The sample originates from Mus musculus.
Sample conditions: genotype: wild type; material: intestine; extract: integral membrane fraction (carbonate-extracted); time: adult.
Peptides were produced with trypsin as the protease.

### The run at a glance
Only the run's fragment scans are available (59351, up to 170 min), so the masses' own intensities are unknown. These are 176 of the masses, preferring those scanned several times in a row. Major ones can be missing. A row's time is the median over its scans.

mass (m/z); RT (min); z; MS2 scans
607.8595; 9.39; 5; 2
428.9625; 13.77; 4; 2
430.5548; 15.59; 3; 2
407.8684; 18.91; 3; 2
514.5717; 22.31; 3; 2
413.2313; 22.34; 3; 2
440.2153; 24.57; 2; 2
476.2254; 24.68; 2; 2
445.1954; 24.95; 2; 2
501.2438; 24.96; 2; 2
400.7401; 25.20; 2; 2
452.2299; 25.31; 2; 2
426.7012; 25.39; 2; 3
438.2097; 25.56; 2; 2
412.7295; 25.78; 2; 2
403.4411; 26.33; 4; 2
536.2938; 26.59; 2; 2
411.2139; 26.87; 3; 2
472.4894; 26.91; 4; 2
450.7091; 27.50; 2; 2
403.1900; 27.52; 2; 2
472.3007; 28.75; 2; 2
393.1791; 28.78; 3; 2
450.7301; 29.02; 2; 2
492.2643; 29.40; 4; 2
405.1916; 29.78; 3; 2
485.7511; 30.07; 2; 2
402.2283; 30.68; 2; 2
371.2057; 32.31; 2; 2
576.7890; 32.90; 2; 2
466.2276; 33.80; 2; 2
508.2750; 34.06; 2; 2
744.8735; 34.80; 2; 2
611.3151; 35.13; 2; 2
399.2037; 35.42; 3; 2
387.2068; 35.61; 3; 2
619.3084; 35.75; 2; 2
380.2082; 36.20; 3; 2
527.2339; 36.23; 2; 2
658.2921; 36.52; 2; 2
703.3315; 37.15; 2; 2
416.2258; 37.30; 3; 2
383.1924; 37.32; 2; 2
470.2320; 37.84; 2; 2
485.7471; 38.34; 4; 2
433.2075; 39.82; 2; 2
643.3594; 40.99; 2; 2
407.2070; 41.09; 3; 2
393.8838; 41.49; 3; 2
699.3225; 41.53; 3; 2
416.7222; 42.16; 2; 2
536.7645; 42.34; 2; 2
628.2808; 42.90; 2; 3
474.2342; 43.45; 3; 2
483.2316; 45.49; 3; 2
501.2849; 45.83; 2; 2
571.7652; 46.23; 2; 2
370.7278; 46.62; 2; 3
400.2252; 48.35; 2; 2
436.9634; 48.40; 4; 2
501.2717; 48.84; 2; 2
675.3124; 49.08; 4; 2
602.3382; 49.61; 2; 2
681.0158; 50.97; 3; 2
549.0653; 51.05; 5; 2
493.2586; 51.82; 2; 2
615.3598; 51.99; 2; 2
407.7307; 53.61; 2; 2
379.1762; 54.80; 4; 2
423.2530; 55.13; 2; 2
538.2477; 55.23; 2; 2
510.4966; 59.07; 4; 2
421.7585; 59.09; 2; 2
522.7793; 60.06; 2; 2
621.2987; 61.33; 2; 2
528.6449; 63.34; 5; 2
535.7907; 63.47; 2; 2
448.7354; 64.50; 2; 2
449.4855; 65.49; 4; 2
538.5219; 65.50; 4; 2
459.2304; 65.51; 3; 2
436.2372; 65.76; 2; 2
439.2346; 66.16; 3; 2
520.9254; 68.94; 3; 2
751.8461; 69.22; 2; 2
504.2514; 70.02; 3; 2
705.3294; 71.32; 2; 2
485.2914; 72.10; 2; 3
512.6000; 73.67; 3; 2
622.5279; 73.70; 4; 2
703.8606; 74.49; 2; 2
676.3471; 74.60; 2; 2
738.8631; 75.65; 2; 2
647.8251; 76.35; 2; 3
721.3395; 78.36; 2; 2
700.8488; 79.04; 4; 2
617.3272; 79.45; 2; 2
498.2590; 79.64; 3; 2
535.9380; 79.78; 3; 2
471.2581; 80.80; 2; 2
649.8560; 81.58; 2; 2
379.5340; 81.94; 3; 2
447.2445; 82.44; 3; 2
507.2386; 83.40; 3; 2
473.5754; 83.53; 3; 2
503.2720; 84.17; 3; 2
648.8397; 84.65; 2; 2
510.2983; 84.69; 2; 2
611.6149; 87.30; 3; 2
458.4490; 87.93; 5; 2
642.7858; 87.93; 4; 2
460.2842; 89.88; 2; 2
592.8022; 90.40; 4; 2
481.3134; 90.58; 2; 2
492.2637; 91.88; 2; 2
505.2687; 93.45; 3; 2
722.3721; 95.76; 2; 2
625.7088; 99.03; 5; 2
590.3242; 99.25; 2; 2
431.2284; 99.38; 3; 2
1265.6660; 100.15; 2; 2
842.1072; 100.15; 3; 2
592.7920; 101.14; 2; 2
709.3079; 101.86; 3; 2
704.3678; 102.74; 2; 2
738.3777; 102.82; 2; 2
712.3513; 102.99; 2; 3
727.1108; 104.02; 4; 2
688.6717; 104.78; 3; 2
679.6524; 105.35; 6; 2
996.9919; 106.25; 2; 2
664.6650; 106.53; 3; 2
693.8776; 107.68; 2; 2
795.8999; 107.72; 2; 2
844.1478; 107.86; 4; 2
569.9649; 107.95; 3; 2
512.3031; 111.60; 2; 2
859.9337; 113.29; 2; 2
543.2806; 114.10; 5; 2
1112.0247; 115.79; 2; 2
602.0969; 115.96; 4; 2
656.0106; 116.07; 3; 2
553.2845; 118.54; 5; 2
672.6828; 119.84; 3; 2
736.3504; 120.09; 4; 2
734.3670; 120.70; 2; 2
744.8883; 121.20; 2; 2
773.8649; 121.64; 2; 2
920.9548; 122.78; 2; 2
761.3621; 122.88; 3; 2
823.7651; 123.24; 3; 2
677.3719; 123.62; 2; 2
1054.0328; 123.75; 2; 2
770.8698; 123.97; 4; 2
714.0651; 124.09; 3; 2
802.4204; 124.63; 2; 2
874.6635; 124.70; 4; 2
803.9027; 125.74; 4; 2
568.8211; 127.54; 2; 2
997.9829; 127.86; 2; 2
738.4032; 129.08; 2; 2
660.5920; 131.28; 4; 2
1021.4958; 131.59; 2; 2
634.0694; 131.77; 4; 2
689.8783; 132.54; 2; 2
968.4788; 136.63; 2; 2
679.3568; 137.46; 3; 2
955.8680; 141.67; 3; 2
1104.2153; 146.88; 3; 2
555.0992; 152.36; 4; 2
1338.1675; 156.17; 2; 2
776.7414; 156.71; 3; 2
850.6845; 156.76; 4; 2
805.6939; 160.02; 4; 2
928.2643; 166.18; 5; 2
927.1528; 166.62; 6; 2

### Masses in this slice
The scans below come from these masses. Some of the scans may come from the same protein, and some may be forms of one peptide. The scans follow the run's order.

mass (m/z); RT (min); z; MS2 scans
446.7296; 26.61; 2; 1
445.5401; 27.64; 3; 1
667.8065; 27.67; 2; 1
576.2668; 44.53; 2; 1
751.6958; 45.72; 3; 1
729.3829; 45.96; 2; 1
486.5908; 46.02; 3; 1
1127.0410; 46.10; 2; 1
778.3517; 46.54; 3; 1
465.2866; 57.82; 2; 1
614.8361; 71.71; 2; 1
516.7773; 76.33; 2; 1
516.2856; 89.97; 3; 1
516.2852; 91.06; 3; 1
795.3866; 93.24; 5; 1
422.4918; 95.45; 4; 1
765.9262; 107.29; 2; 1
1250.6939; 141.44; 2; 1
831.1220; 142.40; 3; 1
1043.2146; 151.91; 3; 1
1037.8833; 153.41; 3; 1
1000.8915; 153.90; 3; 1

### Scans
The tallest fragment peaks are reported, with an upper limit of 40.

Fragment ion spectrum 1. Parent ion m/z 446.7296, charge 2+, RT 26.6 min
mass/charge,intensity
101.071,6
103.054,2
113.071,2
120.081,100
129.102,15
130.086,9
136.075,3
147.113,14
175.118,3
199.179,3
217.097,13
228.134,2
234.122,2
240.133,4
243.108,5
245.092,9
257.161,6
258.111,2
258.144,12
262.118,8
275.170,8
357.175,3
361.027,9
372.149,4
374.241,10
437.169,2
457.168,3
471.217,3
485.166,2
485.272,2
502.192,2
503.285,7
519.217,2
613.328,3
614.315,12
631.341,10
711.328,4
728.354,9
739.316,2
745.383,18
What it could be:
- FNQEVQK (0.99)
From: Glutathione hydrolase 5 proenzyme (Ggt5, Q9Z2A9)
Annotation:
147.113  y1+
275.170  y2+
374.241  y3+
503.285  y4+
631.341  y5+
745.383  y6+
262.118  b2+
519.217  b4+
129.102  y1-H2O+
130.086  y1-NH3+
257.161  y2-H2O+
258.144  y2-NH3+
485.272  y4-H2O+
613.328  y5-H2O+
614.315  y5-NH3+
728.354  y6-NH3+
245.092  b2-NH3+
502.192  b4-NH3+
234.122  a2+
228.134  int VQ
243.108  int NQ
357.175  int QEV
372.149  int NQE
471.217  int NQEV
101.071  imm(Q)
120.081  imm(F)

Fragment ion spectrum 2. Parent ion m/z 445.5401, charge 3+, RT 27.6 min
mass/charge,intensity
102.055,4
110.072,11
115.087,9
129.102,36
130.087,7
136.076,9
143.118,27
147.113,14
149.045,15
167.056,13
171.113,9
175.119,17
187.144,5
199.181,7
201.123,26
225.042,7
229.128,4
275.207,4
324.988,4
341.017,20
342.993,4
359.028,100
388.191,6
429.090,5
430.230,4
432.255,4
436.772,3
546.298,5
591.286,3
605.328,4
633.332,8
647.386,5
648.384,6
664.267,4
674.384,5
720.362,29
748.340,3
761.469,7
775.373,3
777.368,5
What it could be:
- DLEEAGDSGADKK (0.90)
From: Golgi-specific brefeldin A-resistance guanine nucleotide exchange factor 1 (Gbf1, Q6DFZ1)
Annotation:
147.113  y1+
275.207  y2+
605.328  y6+
720.362  y7+
777.368  y8+
129.102  y1-H2O+
130.087  y1-NH3+
201.123  a2+
102.055  imm(E)

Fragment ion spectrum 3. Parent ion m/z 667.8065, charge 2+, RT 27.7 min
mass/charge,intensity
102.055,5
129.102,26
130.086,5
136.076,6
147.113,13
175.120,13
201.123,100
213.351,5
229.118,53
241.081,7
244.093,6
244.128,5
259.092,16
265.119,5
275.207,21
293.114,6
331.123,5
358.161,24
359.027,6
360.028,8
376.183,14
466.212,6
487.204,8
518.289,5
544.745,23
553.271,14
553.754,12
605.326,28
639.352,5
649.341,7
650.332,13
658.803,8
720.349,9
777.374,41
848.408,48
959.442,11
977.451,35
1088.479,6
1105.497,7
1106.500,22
Same neutral mass as scan 2, in a different charge state and at about the same time. Recurring here: scan 2's y1+, y2+, y6+, y7+ and y8+.
What it could be:
- DLEEAGDSGADKK (0.99)
From: Golgi-specific brefeldin A-resistance guanine nucleotide exchange factor 1 (Gbf1, Q6DFZ1)
Annotation:
147.113  y1+
275.207  y2+
518.289  y5+
605.326  y6+
720.349  y7+
777.374  y8+
848.408  y9+
977.451  y10+
1106.500  y11+
553.754  y11++
229.118  b2+
358.161  b3+
487.204  b4+
129.102  y1-H2O+
130.086  y1-NH3+
959.442  y10-H2O+
1088.479  y11-H2O+
544.745  y11-H2O++
201.123  a2+
658.803  p-H2O++
241.081  int EE-H2O
244.093  int AGD
244.128  int DK
259.092  int EE
331.123  int AGDS
102.055  imm(E)

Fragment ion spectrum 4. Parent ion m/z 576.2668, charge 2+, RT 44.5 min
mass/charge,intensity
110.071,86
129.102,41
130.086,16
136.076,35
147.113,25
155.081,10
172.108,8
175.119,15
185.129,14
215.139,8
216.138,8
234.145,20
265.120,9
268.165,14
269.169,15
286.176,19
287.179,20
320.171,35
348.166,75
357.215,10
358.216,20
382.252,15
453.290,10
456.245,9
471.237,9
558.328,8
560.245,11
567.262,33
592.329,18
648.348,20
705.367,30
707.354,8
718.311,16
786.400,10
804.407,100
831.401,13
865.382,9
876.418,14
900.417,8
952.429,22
What it could be:
- QASC(+57.02)GPGAFTR (0.99)
From: Glutathione hydrolase 5 proenzyme (Ggt5, Q9Z2A9)
Annotation:
175.119  y1+
648.348  y6+
705.367  y7+
952.429  y9+
172.108  a2+
567.262  p-H2O++

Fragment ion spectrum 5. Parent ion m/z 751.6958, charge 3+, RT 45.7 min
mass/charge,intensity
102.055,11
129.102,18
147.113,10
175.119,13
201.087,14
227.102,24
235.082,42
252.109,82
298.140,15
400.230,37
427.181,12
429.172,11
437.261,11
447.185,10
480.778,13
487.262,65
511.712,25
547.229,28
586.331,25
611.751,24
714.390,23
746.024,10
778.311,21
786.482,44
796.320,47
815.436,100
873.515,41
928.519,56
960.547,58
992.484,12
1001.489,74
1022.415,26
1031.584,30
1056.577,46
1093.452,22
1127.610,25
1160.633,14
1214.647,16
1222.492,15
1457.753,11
What it could be:
- NHPGSDTSPEAEASSGGGGVALKK (0.90)
From: Large neutral amino acids transporter small subunit 2 (Slc7a8, Q9QXW9)
Annotation:
147.113  y1+
786.482  y9+
873.515  y10+
437.261  y10++
960.547  y11+
480.778  y11++
1031.584  y12+
1160.633  y13+
1457.753  y16+
1001.489  y22++
252.109  b2+
796.320  b8+
1022.415  b10+
511.712  b10++
1093.452  b11+
547.229  b11++
1222.492  b12+
611.751  b12++
129.102  y1-H2O+
1214.647  y14-NH3+
992.484  y22-H2O++
235.082  b2-NH3+
778.311  b8-H2O+
746.024  p-NH3+++
201.087  int EA
227.102  int PE
298.140  int PEA
427.181  int PEAE
102.055  imm(E)
Likely also present: GSGSSAQITQVSPQR [z=2] - y1+ 175.119, y3+ 400.230, b6+ 447.185, y4+ 487.262, y5+ 586.331, y6+ 714.390, y7+ 815.436, y8+ 928.519, y9+ 1056.577, y10+ 1127.610

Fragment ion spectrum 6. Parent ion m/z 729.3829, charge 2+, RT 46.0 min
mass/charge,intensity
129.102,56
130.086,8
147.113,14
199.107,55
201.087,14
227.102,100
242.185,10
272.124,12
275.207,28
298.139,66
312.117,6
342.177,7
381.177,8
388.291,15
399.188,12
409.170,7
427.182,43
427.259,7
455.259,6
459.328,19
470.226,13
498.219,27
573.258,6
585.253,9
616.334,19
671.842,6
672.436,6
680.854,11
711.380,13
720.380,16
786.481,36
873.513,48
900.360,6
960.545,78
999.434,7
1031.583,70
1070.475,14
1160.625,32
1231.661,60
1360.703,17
Compared with scan 5, this peptide measures about 795.31 Da lighter. Shared peaks include scan 5's y1+, y9+, y10+, y11+, y12+ and y13+. Shifted by that mass: that scan's b10+ to 227.102 (b2+ here), b11+ to 298.139 (b3+ here), b12+ to 427.182 (b4+ here).
What it could be:
- PEAEASSGGGGVALKK (0.99)
From: Large neutral amino acids transporter small subunit 2 (Slc7a8, Q9QXW9)
Annotation:
147.113  y1+
275.207  y2+
388.291  y3+
459.328  y4+
672.436  y7+
786.481  y9+
873.513  y10+
960.545  y11+
1031.583  y12+
1160.625  y13+
1231.661  y14+
616.334  y14++
1360.703  y15+
680.854  y15++
227.102  b2+
298.139  b3+
427.182  b4+
498.219  b5+
585.253  b6+
900.360  b11+
999.434  b12+
1070.475  b13+
129.102  y1-H2O+
130.086  y1-NH3+
409.170  b4-H2O+
199.107  a2+
399.188  a4+
470.226  a5+
720.380  p-H2O++
201.087  int EA
242.185  int LK
272.124  int AEA

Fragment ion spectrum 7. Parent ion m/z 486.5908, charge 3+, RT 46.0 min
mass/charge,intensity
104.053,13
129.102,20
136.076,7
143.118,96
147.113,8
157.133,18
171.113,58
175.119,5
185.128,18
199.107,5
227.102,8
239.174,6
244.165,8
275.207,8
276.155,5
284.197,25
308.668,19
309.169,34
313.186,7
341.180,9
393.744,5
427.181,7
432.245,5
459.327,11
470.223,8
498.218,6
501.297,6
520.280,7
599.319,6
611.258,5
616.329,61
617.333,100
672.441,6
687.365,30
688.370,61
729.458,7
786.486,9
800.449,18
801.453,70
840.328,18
The same neutral mass as scan 6, in a different charge state and at about the same time. The peaks in common include that scan's b4+, b5+, y1+, y2+, y4+, y7+, y9+ and y14++.
What it could be:
- PEAEASSGGGGVALKK (0.99)
From: Large neutral amino acids transporter small subunit 2 (Slc7a8, Q9QXW9)
Annotation:
147.113  y1+
275.207  y2+
459.327  y4+
672.441  y7+
729.458  y8+
786.486  y9+
393.744  y9++
616.329  y14++
227.102  b2+
427.181  b4+
498.218  b5+
129.102  y1-H2O+
199.107  a2+
470.223  a5+

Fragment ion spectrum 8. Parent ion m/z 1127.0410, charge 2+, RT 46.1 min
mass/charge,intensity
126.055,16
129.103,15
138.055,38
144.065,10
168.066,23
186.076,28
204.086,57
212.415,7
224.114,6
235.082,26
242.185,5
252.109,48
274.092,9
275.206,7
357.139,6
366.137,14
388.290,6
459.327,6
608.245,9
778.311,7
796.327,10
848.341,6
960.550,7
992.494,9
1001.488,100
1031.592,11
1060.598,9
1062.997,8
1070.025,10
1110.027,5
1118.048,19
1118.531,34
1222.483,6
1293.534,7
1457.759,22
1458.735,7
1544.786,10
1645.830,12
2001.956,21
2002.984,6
The same neutral mass as scan 5, in a different charge state and at about the same time. The peaks in common include scan 5's b2+, b8+, b12+, y11+, y12+, y16+ and y22++.
What it could be:
- NHPGSDTSPEAEASSGGGGVALKK (0.90)
From: Large neutral amino acids transporter small subunit 2 (Slc7a8, Q9QXW9)
Annotation:
275.206  y2+
388.290  y3+
459.327  y4+
960.550  y11+
1031.592  y12+
1457.759  y16+
1544.786  y17+
1645.830  y18+
2001.956  y22+
1001.488  y22++
1070.025  y23++
252.109  b2+
608.245  b6+
796.327  b8+
1222.483  b12+
1293.534  b13+
848.341  b19++
129.103  y1-H2O+
992.494  y22-H2O++
235.082  b2-NH3+
778.311  b8-H2O+
224.114  a2+
1118.048  p-H2O++
1118.531  p-NH3++
242.185  int LK
357.139  int PGSD

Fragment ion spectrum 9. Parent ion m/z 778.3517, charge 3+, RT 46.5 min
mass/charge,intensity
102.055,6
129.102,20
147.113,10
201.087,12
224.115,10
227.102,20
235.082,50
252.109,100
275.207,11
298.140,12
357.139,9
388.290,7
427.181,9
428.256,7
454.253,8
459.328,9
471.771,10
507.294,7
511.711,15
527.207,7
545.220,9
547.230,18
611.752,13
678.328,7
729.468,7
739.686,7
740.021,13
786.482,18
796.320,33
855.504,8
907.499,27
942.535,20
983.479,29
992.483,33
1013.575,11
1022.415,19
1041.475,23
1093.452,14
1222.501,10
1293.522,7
Against scan 8, the neutral mass is about 79.97 Da heavier. The peaks in common include scan 8's b2+, b8+, b12+, b13+, y2+, y3+ and y4+. Moved by the same mass, divided by the ion's charge: that scan's y22++ to 1041.475.
What it could be:
- NHPGSDTSPEAEASS(+79.97)GGGGVALKK (0.95)
From: Large neutral amino acids transporter small subunit 2 (Slc7a8, Q9QXW9)
Annotation:
147.113  y1+
275.207  y2+
388.290  y3+
459.328  y4+
729.468  y8+
786.482  y9+
1041.475  y22++
252.109  b2+
796.320  b8+
1022.415  b10+
511.711  b10++
1093.452  b11+
547.230  b11++
1222.501  b12+
611.752  b12++
1293.522  b13+
129.102  y1-H2O+
855.504  y10-H3PO4+
428.256  y10-H3PO4++
942.535  y11-H3PO4+
471.771  y11-H3PO4++
1013.575  y12-H3PO4+
507.294  y12-H3PO4++
992.483  y22-H3PO4++
235.082  b2-NH3+
224.115  a2+
201.087  int EA
227.102  int PE
298.140  int PEA
357.139  int PGSD
427.181  int PEAE
545.220  int PGSDTS
102.055  imm(E)

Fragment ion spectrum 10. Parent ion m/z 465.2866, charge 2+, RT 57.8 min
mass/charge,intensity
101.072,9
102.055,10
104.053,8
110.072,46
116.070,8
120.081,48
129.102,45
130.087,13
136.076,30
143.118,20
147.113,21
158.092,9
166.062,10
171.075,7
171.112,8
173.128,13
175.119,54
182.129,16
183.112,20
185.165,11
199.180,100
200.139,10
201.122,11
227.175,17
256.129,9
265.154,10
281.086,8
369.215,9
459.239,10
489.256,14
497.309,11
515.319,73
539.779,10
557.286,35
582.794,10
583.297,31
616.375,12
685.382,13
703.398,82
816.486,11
What it could be:
- LISTPGTLK (0.99)
From: Sodium-dependent serotonin transporter (Slc6a4, Q60857)
Annotation:
147.113  y1+
515.319  y5+
703.398  y7+
816.486  y8+
227.175  b2+
129.102  y1-H2O+
130.087  y1-NH3+
201.122  y4-NH3++
497.309  y5-H2O+
685.382  y7-H2O+
199.180  a2+
256.129  int TPG
369.215  int PGTL

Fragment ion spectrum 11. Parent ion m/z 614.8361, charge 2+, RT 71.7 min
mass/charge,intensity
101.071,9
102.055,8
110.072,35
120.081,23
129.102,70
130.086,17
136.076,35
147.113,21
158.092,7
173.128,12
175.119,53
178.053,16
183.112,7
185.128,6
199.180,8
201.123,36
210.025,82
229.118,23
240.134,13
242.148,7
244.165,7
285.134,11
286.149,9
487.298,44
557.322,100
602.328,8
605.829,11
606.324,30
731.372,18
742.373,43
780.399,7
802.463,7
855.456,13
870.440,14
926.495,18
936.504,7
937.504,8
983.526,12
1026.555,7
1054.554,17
What it could be:
- DLLREDLAQR (0.99)
From: Glutathione hydrolase 5 proenzyme (Ggt5, Q9Z2A9)
Annotation:
175.119  y1+
487.298  y4+
602.328  y5+
731.372  y6+
557.322  y9++
229.118  b2+
742.373  b6+
855.456  b7+
926.495  b8+
1054.554  b9+
158.092  y1-NH3+
286.149  y2-NH3+
870.440  y7-NH3+
983.526  y8-NH3+
201.123  a2+
1026.555  a9+
605.829  p-H2O++
606.324  p-NH3++
185.128  int LA
101.071  imm(Q)
102.055  imm(E)

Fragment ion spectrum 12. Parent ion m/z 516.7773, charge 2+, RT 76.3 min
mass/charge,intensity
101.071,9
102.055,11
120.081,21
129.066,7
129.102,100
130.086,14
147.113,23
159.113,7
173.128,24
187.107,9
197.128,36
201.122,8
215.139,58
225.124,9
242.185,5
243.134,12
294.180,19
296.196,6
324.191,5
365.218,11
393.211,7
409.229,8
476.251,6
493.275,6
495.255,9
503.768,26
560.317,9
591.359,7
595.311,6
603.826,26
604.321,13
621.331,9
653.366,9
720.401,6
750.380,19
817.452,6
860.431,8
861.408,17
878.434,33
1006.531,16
What it could be:
- GASPEGVFLR (0.90)
From: Golgi-specific brefeldin A-resistance guanine nucleotide exchange factor 1 (Gbf1, Q6DFZ1)
Annotation:
591.359  y5+
720.401  y6+
817.452  y7+
409.229  y7++
129.066  b2+
101.071  a2+
102.055  imm(E)
120.081  imm(F)
Likely also present: ELVSLKQEQQAFK [z=3] - y1+ 147.113, b2+ 243.134, y2+ 294.180, y3+ 365.218, y4+ 493.275, y5+ 621.331, y6+ 750.380, y7+ 878.434, y8+ 1006.531

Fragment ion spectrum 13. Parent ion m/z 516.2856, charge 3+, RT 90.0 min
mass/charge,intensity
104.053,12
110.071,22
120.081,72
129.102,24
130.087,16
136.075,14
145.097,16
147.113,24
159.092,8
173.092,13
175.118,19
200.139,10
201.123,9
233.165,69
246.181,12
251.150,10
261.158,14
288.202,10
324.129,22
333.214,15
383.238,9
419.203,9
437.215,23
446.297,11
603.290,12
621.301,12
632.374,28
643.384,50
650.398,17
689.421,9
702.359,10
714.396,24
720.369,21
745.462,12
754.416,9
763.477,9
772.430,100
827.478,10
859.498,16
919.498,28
What it could be:
- EGHLPSVLAM(+15.99)IHVK (0.99)
From: Large neutral amino acids transporter small subunit 2 (Slc7a8, Q9QXW9)
Annotation:
147.113  y1+
246.181  y2+
383.238  y3+
714.396  y6+
827.478  y7+
324.129  b3+
437.215  b4+
621.301  b6+
720.369  b7+
129.102  y1-H2O+
130.087  y1-NH3+
650.398  y6-CH4SO+
763.477  y7-CH4SO+
419.203  b4-H2O+
603.290  b6-H2O+
702.359  b7-H2O+
104.053  imm(M)
110.071  imm(H)

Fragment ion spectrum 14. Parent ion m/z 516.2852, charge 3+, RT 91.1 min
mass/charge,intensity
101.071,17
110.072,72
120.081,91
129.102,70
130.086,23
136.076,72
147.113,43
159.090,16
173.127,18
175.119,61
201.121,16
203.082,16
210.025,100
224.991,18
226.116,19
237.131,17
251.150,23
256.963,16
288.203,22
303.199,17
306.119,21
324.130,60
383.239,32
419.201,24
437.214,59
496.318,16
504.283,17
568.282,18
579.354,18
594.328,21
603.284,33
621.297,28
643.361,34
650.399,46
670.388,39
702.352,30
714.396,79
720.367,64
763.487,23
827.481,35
The same precursor as scan 13. Shared peaks include scan 13's b3+, b4+, b6+, b7+, y1+, y3+, y6+ and y7+.
What it could be:
- EGHLPSVLAM(+15.99)IHVK (0.99)
From: Large neutral amino acids transporter small subunit 2 (Slc7a8, Q9QXW9)
Annotation:
147.113  y1+
383.239  y3+
643.361  y5+
714.396  y6+
827.481  y7+
324.130  b3+
437.214  b4+
621.297  b6+
720.367  b7+
129.102  y1-H2O+
130.086  y1-NH3+
650.399  y6-CH4SO+
763.487  y7-CH4SO+
306.119  b3-H2O+
419.201  b4-H2O+
603.284  b6-H2O+
702.352  b7-H2O+
251.150  int HL
110.072  imm(H)

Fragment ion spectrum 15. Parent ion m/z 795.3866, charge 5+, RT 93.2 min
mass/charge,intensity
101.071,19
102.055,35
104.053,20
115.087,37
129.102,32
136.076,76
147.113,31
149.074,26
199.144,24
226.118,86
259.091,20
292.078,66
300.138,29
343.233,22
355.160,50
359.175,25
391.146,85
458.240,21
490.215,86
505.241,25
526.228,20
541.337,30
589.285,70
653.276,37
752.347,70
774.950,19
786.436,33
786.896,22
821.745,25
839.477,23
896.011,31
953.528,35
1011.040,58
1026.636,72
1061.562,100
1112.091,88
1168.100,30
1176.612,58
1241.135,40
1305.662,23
What it could be:
- MC(+57.02)VVVYPQEGNSGAEETTDDLEEQHKPIFKPTPVK (0.99)
From: Large neutral amino acids transporter small subunit 2 (Slc7a8, Q9QXW9)
Annotation:
147.113  y1+
343.233  y3+
541.337  y5+
1026.636  y9+
774.950  y13++
839.477  y14++
896.011  y15++
953.528  y16++
1011.040  y17++
1061.562  y18++
1112.091  y19++
1176.612  y20++
1241.135  y21++
292.078  b2+
391.146  b3+
490.215  b4+
589.285  b5+
752.347  b6+
129.102  y1-H2O+
1168.100  y20-NH3++
199.144  int VV
226.118  int PQ
259.091  int EE
355.160  int PQE
359.175  int C(+57.02)VV
458.240  int C(+57.02)VVV
526.228  int PQEGN
101.071  imm(Q)
102.055  imm(E)
104.053  imm(M)
136.076  imm(Y)

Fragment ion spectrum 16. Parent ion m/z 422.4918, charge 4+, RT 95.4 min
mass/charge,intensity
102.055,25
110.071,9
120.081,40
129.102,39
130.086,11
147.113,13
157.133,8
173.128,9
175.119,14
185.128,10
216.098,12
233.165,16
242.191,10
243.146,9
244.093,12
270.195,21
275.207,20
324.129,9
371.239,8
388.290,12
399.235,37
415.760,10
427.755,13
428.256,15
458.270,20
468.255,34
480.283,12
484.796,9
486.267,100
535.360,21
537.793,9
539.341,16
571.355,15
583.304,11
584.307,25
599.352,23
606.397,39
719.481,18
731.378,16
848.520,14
What it could be:
- EGHLPSVLAMIHVKR (0.90)
From: Large neutral amino acids transporter small subunit 2 (Slc7a8, Q9QXW9)
Annotation:
175.119  y1+
539.341  y4+
427.755  y7++
324.129  b3+
102.055  a1+
110.071  imm(H)

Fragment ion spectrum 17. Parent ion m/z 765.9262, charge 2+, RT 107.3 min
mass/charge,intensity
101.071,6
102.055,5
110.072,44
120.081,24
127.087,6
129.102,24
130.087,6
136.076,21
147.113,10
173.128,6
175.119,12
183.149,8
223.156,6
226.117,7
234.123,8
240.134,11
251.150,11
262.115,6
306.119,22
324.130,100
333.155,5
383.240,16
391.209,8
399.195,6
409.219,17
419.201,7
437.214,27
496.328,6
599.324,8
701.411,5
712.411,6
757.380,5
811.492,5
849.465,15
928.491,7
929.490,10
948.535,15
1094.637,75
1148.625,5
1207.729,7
Relative to scan 14, the neutral mass is about 16.00 Da lighter. Shared peaks include that scan's b3+, b4+, y1+ and y3+. Moved by the same mass: that scan's y7+ to 811.492.
What it could be:
- EGHLPSVLAMIHVK (0.99)
From: Large neutral amino acids transporter small subunit 2 (Slc7a8, Q9QXW9)
Annotation:
147.113  y1+
383.240  y3+
496.328  y4+
811.492  y7+
1094.637  y10+
1207.729  y11+
701.411  y13++
324.130  b3+
437.214  b4+
1148.625  b11+
129.102  y1-H2O+
130.087  y1-NH3+
306.119  b3-H2O+
419.201  b4-H2O+
102.055  a1+
409.219  a4+
223.156  int HL-CO
251.150  int HL
599.324  int PSVLAM
110.072  imm(H)

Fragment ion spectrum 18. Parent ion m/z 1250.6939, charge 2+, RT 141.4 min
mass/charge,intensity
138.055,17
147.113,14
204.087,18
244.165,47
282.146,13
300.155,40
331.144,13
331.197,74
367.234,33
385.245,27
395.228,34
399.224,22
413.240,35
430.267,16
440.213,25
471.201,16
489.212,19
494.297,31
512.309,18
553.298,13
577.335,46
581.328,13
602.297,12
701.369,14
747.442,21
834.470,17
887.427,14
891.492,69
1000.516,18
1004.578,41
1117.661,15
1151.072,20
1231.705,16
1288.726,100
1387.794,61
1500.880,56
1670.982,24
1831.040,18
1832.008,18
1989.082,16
What it could be:
- EIGLVSAC(+57.02)GIIVGNIIGSGIFVSPK (0.99)
From: Large neutral amino acids transporter small subunit 2 (Slc7a8, Q9QXW9)
Annotation:
147.113  y1+
244.165  y2+
331.197  y3+
430.267  y4+
577.335  y5+
747.442  y7+
834.470  y8+
891.492  y9+
1004.578  y10+
1117.661  y11+
1231.705  y12+
1288.726  y13+
1387.794  y14+
1500.880  y15+
1670.982  y17+
1989.082  y20+
300.155  b3+
413.240  b4+
512.309  b5+
887.427  b9+
1000.516  b10+
282.146  b3-H2O+
395.228  b4-H2O+
494.297  b5-H2O+
581.328  b6-H2O+
385.245  a4+
331.144  int C(+57.02)GI

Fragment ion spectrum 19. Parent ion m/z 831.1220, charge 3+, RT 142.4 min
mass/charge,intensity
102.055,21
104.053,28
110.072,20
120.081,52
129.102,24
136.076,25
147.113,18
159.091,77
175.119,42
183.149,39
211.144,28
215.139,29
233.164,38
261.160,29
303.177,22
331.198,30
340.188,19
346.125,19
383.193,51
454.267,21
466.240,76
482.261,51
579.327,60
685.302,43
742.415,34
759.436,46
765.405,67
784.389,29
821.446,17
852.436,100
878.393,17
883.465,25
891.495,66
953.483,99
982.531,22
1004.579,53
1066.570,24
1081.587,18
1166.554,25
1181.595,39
What it could be:
- EIGLVSAC(+47.98)GIIVGNIIGSGIFVSPK (0.35)
From: Large neutral amino acids transporter small subunit 2 (Slc7a8, Q9QXW9), if the peptide is right
Annotation:
147.113  y1+
331.198  y3+
891.495  y9+
1004.579  y10+
878.393  b9+
129.102  y1-H2O+
102.055  a1+
215.139  a2+
120.081  imm(F)

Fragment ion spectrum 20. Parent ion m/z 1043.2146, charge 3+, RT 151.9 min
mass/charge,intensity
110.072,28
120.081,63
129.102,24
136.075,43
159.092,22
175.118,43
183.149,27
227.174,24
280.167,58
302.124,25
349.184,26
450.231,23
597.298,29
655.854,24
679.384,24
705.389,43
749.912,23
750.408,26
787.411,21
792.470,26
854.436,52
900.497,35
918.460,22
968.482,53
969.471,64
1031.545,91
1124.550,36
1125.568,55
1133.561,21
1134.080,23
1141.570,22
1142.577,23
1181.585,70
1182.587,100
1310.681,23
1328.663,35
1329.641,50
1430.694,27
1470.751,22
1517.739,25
What it could be:
- LLGVM(+15.99)AWIMPISVALSTFGGVNGSLFTSSR (0.90)
From: Large neutral amino acids transporter small subunit 2 (Slc7a8, Q9QXW9)
Annotation:
175.118  y1+
349.184  y3+
450.231  y4+
597.298  y5+
854.436  y8+
968.482  y9+
1124.550  y11+
1181.585  y12+
1328.663  y13+
227.174  b2+
787.411  b7+
900.497  b8+
1031.545  b9+
1310.681  b12-H2O+
120.081  imm(F)
159.092  imm(W)
1182.587  y12+ isotope

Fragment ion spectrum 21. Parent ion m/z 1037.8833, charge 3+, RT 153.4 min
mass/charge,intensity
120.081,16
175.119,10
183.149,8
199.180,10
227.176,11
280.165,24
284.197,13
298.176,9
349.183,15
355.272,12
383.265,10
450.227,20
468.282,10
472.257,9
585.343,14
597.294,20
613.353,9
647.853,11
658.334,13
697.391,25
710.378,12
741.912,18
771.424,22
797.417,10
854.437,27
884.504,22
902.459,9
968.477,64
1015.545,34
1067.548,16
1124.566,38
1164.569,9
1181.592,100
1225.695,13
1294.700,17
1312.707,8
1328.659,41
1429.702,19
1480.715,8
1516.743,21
Relative to scan 20, the neutral mass is about 15.99 Da lighter. Shared peaks include that scan's y3+, y4+, y5+, y8+, y9+, y11+, y12+ and y13+. Shifted by that mass: scan 20's b7+ to 771.424, b8+ to 884.504, b9+ to 1015.545.
What it could be:
- LLGVMAWIMPISVALSTFGGVNGSLFTSSR (0.99)
From: Large neutral amino acids transporter small subunit 2 (Slc7a8, Q9QXW9)
Annotation:
175.119  y1+
349.183  y3+
450.227  y4+
597.294  y5+
710.378  y6+
797.417  y7+
854.437  y8+
968.477  y9+
1067.548  y10+
1124.566  y11+
1181.592  y12+
1328.659  y13+
1429.702  y14+
1516.743  y15+
227.176  b2+
284.197  b3+
383.265  b4+
585.343  b6+
771.424  b7+
884.504  b8+
1015.545  b9+
1225.695  b11+
1312.707  b12+
1164.569  y12-NH3+
1294.700  b12-H2O+
199.180  a2+
355.272  a4+
280.165  int PIS-H2O
298.176  int PIS
468.282  int PISVA
120.081  imm(F)

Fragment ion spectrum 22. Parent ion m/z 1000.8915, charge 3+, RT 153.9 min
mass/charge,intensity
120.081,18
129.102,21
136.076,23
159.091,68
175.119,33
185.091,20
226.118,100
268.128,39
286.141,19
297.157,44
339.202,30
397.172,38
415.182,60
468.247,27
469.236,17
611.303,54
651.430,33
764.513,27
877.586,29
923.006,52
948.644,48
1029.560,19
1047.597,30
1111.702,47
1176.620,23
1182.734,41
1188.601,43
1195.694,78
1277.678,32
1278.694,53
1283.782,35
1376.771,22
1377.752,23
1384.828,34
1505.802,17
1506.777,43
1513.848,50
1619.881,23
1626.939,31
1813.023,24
What it could be:
- SPTEPVPQAPALWIETTAYALLHLLLR (0.99)
From: Complement C4-B (C4b, P01029) (or a close relative)
Annotation:
175.119  y1+
651.430  y5+
764.513  y6+
877.586  y7+
948.644  y8+
1111.702  y9+
1182.734  y10+
1283.782  y11+
1384.828  y12+
1513.848  y13+
1626.939  y14+
1813.023  y15+
1047.597  y18++
1195.694  y21++
185.091  b2+
286.141  b3+
415.182  b4+
611.303  b6+
268.128  b3-H2O+
397.172  b4-H2O+
226.118  int PQ
297.157  int PQA
136.076  imm(Y)
159.091  imm(W)

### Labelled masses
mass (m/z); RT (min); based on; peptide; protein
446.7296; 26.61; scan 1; FNQEVQK; Ggt5
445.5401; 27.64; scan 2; DLEEAGDSGADKK; Gbf1
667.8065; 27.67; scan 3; DLEEAGDSGADKK; Gbf1
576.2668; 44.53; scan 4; QASC(+57.02)GPGAFTR; Ggt5
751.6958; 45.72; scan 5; NHPGSDTSPEAEASSGGGGVALKK; Slc7a8
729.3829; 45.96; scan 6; PEAEASSGGGGVALKK; Slc7a8
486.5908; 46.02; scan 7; PEAEASSGGGGVALKK; Slc7a8
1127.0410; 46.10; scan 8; NHPGSDTSPEAEASSGGGGVALKK; Slc7a8
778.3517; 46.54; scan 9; NHPGSDTSPEAEASS(+79.97)GGGGVALKK; Slc7a8
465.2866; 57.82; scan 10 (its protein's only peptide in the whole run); LISTPGTLK; Slc6a4 (rests on one peptide)
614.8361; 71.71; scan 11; DLLREDLAQR; Ggt5
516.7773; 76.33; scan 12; GASPEGVFLR; Gbf1
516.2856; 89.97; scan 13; EGHLPSVLAM(+15.99)IHVK; Slc7a8
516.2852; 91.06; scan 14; EGHLPSVLAM(+15.99)IHVK; Slc7a8
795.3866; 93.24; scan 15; MC(+57.02)VVVYPQEGNSGAEETTDDLEEQHKPIFKPTPVK; Slc7a8
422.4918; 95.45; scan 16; EGHLPSVLAMIHVKR; Slc7a8
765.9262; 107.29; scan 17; EGHLPSVLAMIHVK; Slc7a8
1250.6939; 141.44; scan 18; EIGLVSAC(+57.02)GIIVGNIIGSGIFVSPK; Slc7a8
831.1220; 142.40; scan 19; EIGLVSAC(+47.98)GIIVGNIIGSGIFVSPK (only a guess); Slc7a8, if the peptide is right
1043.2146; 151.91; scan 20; LLGVM(+15.99)AWIMPISVALSTFGGVNGSLFTSSR; Slc7a8
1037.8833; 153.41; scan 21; LLGVMAWIMPISVALSTFGGVNGSLFTSSR; Slc7a8
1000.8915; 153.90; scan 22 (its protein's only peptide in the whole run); SPTEPVPQAPALWIETTAYALLHLLLR; C4b (or a close relative) (rests on one peptide)

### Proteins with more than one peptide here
- Scans 1, 4 and 11: 3 peptides of Glutathione hydrolase 5 proenzyme (Ggt5, Q9Z2A9). These scans cover residues 33-43, 351-360 and 521-527 of its 573 residues.
- Scans 2, 3 and 12: 2 peptides of Golgi-specific brefeldin A-resistance guanine nucleotide exchange factor 1 (Gbf1, Q6DFZ1). These scans cover residues 663-675 and 907-916 of its 1861 residues.
- Scans 5, 6, 7, 8, 9, 13, 14, 15, 16, 17, 18, 20 and 21: 7 peptides of Large neutral amino acids transporter small subunit 2 (Slc7a8, Q9QXW9). These scans cover residues 14-62, 309-338, 346-360 and 489-523 of its 531 residues. Scan 19 may belong here too.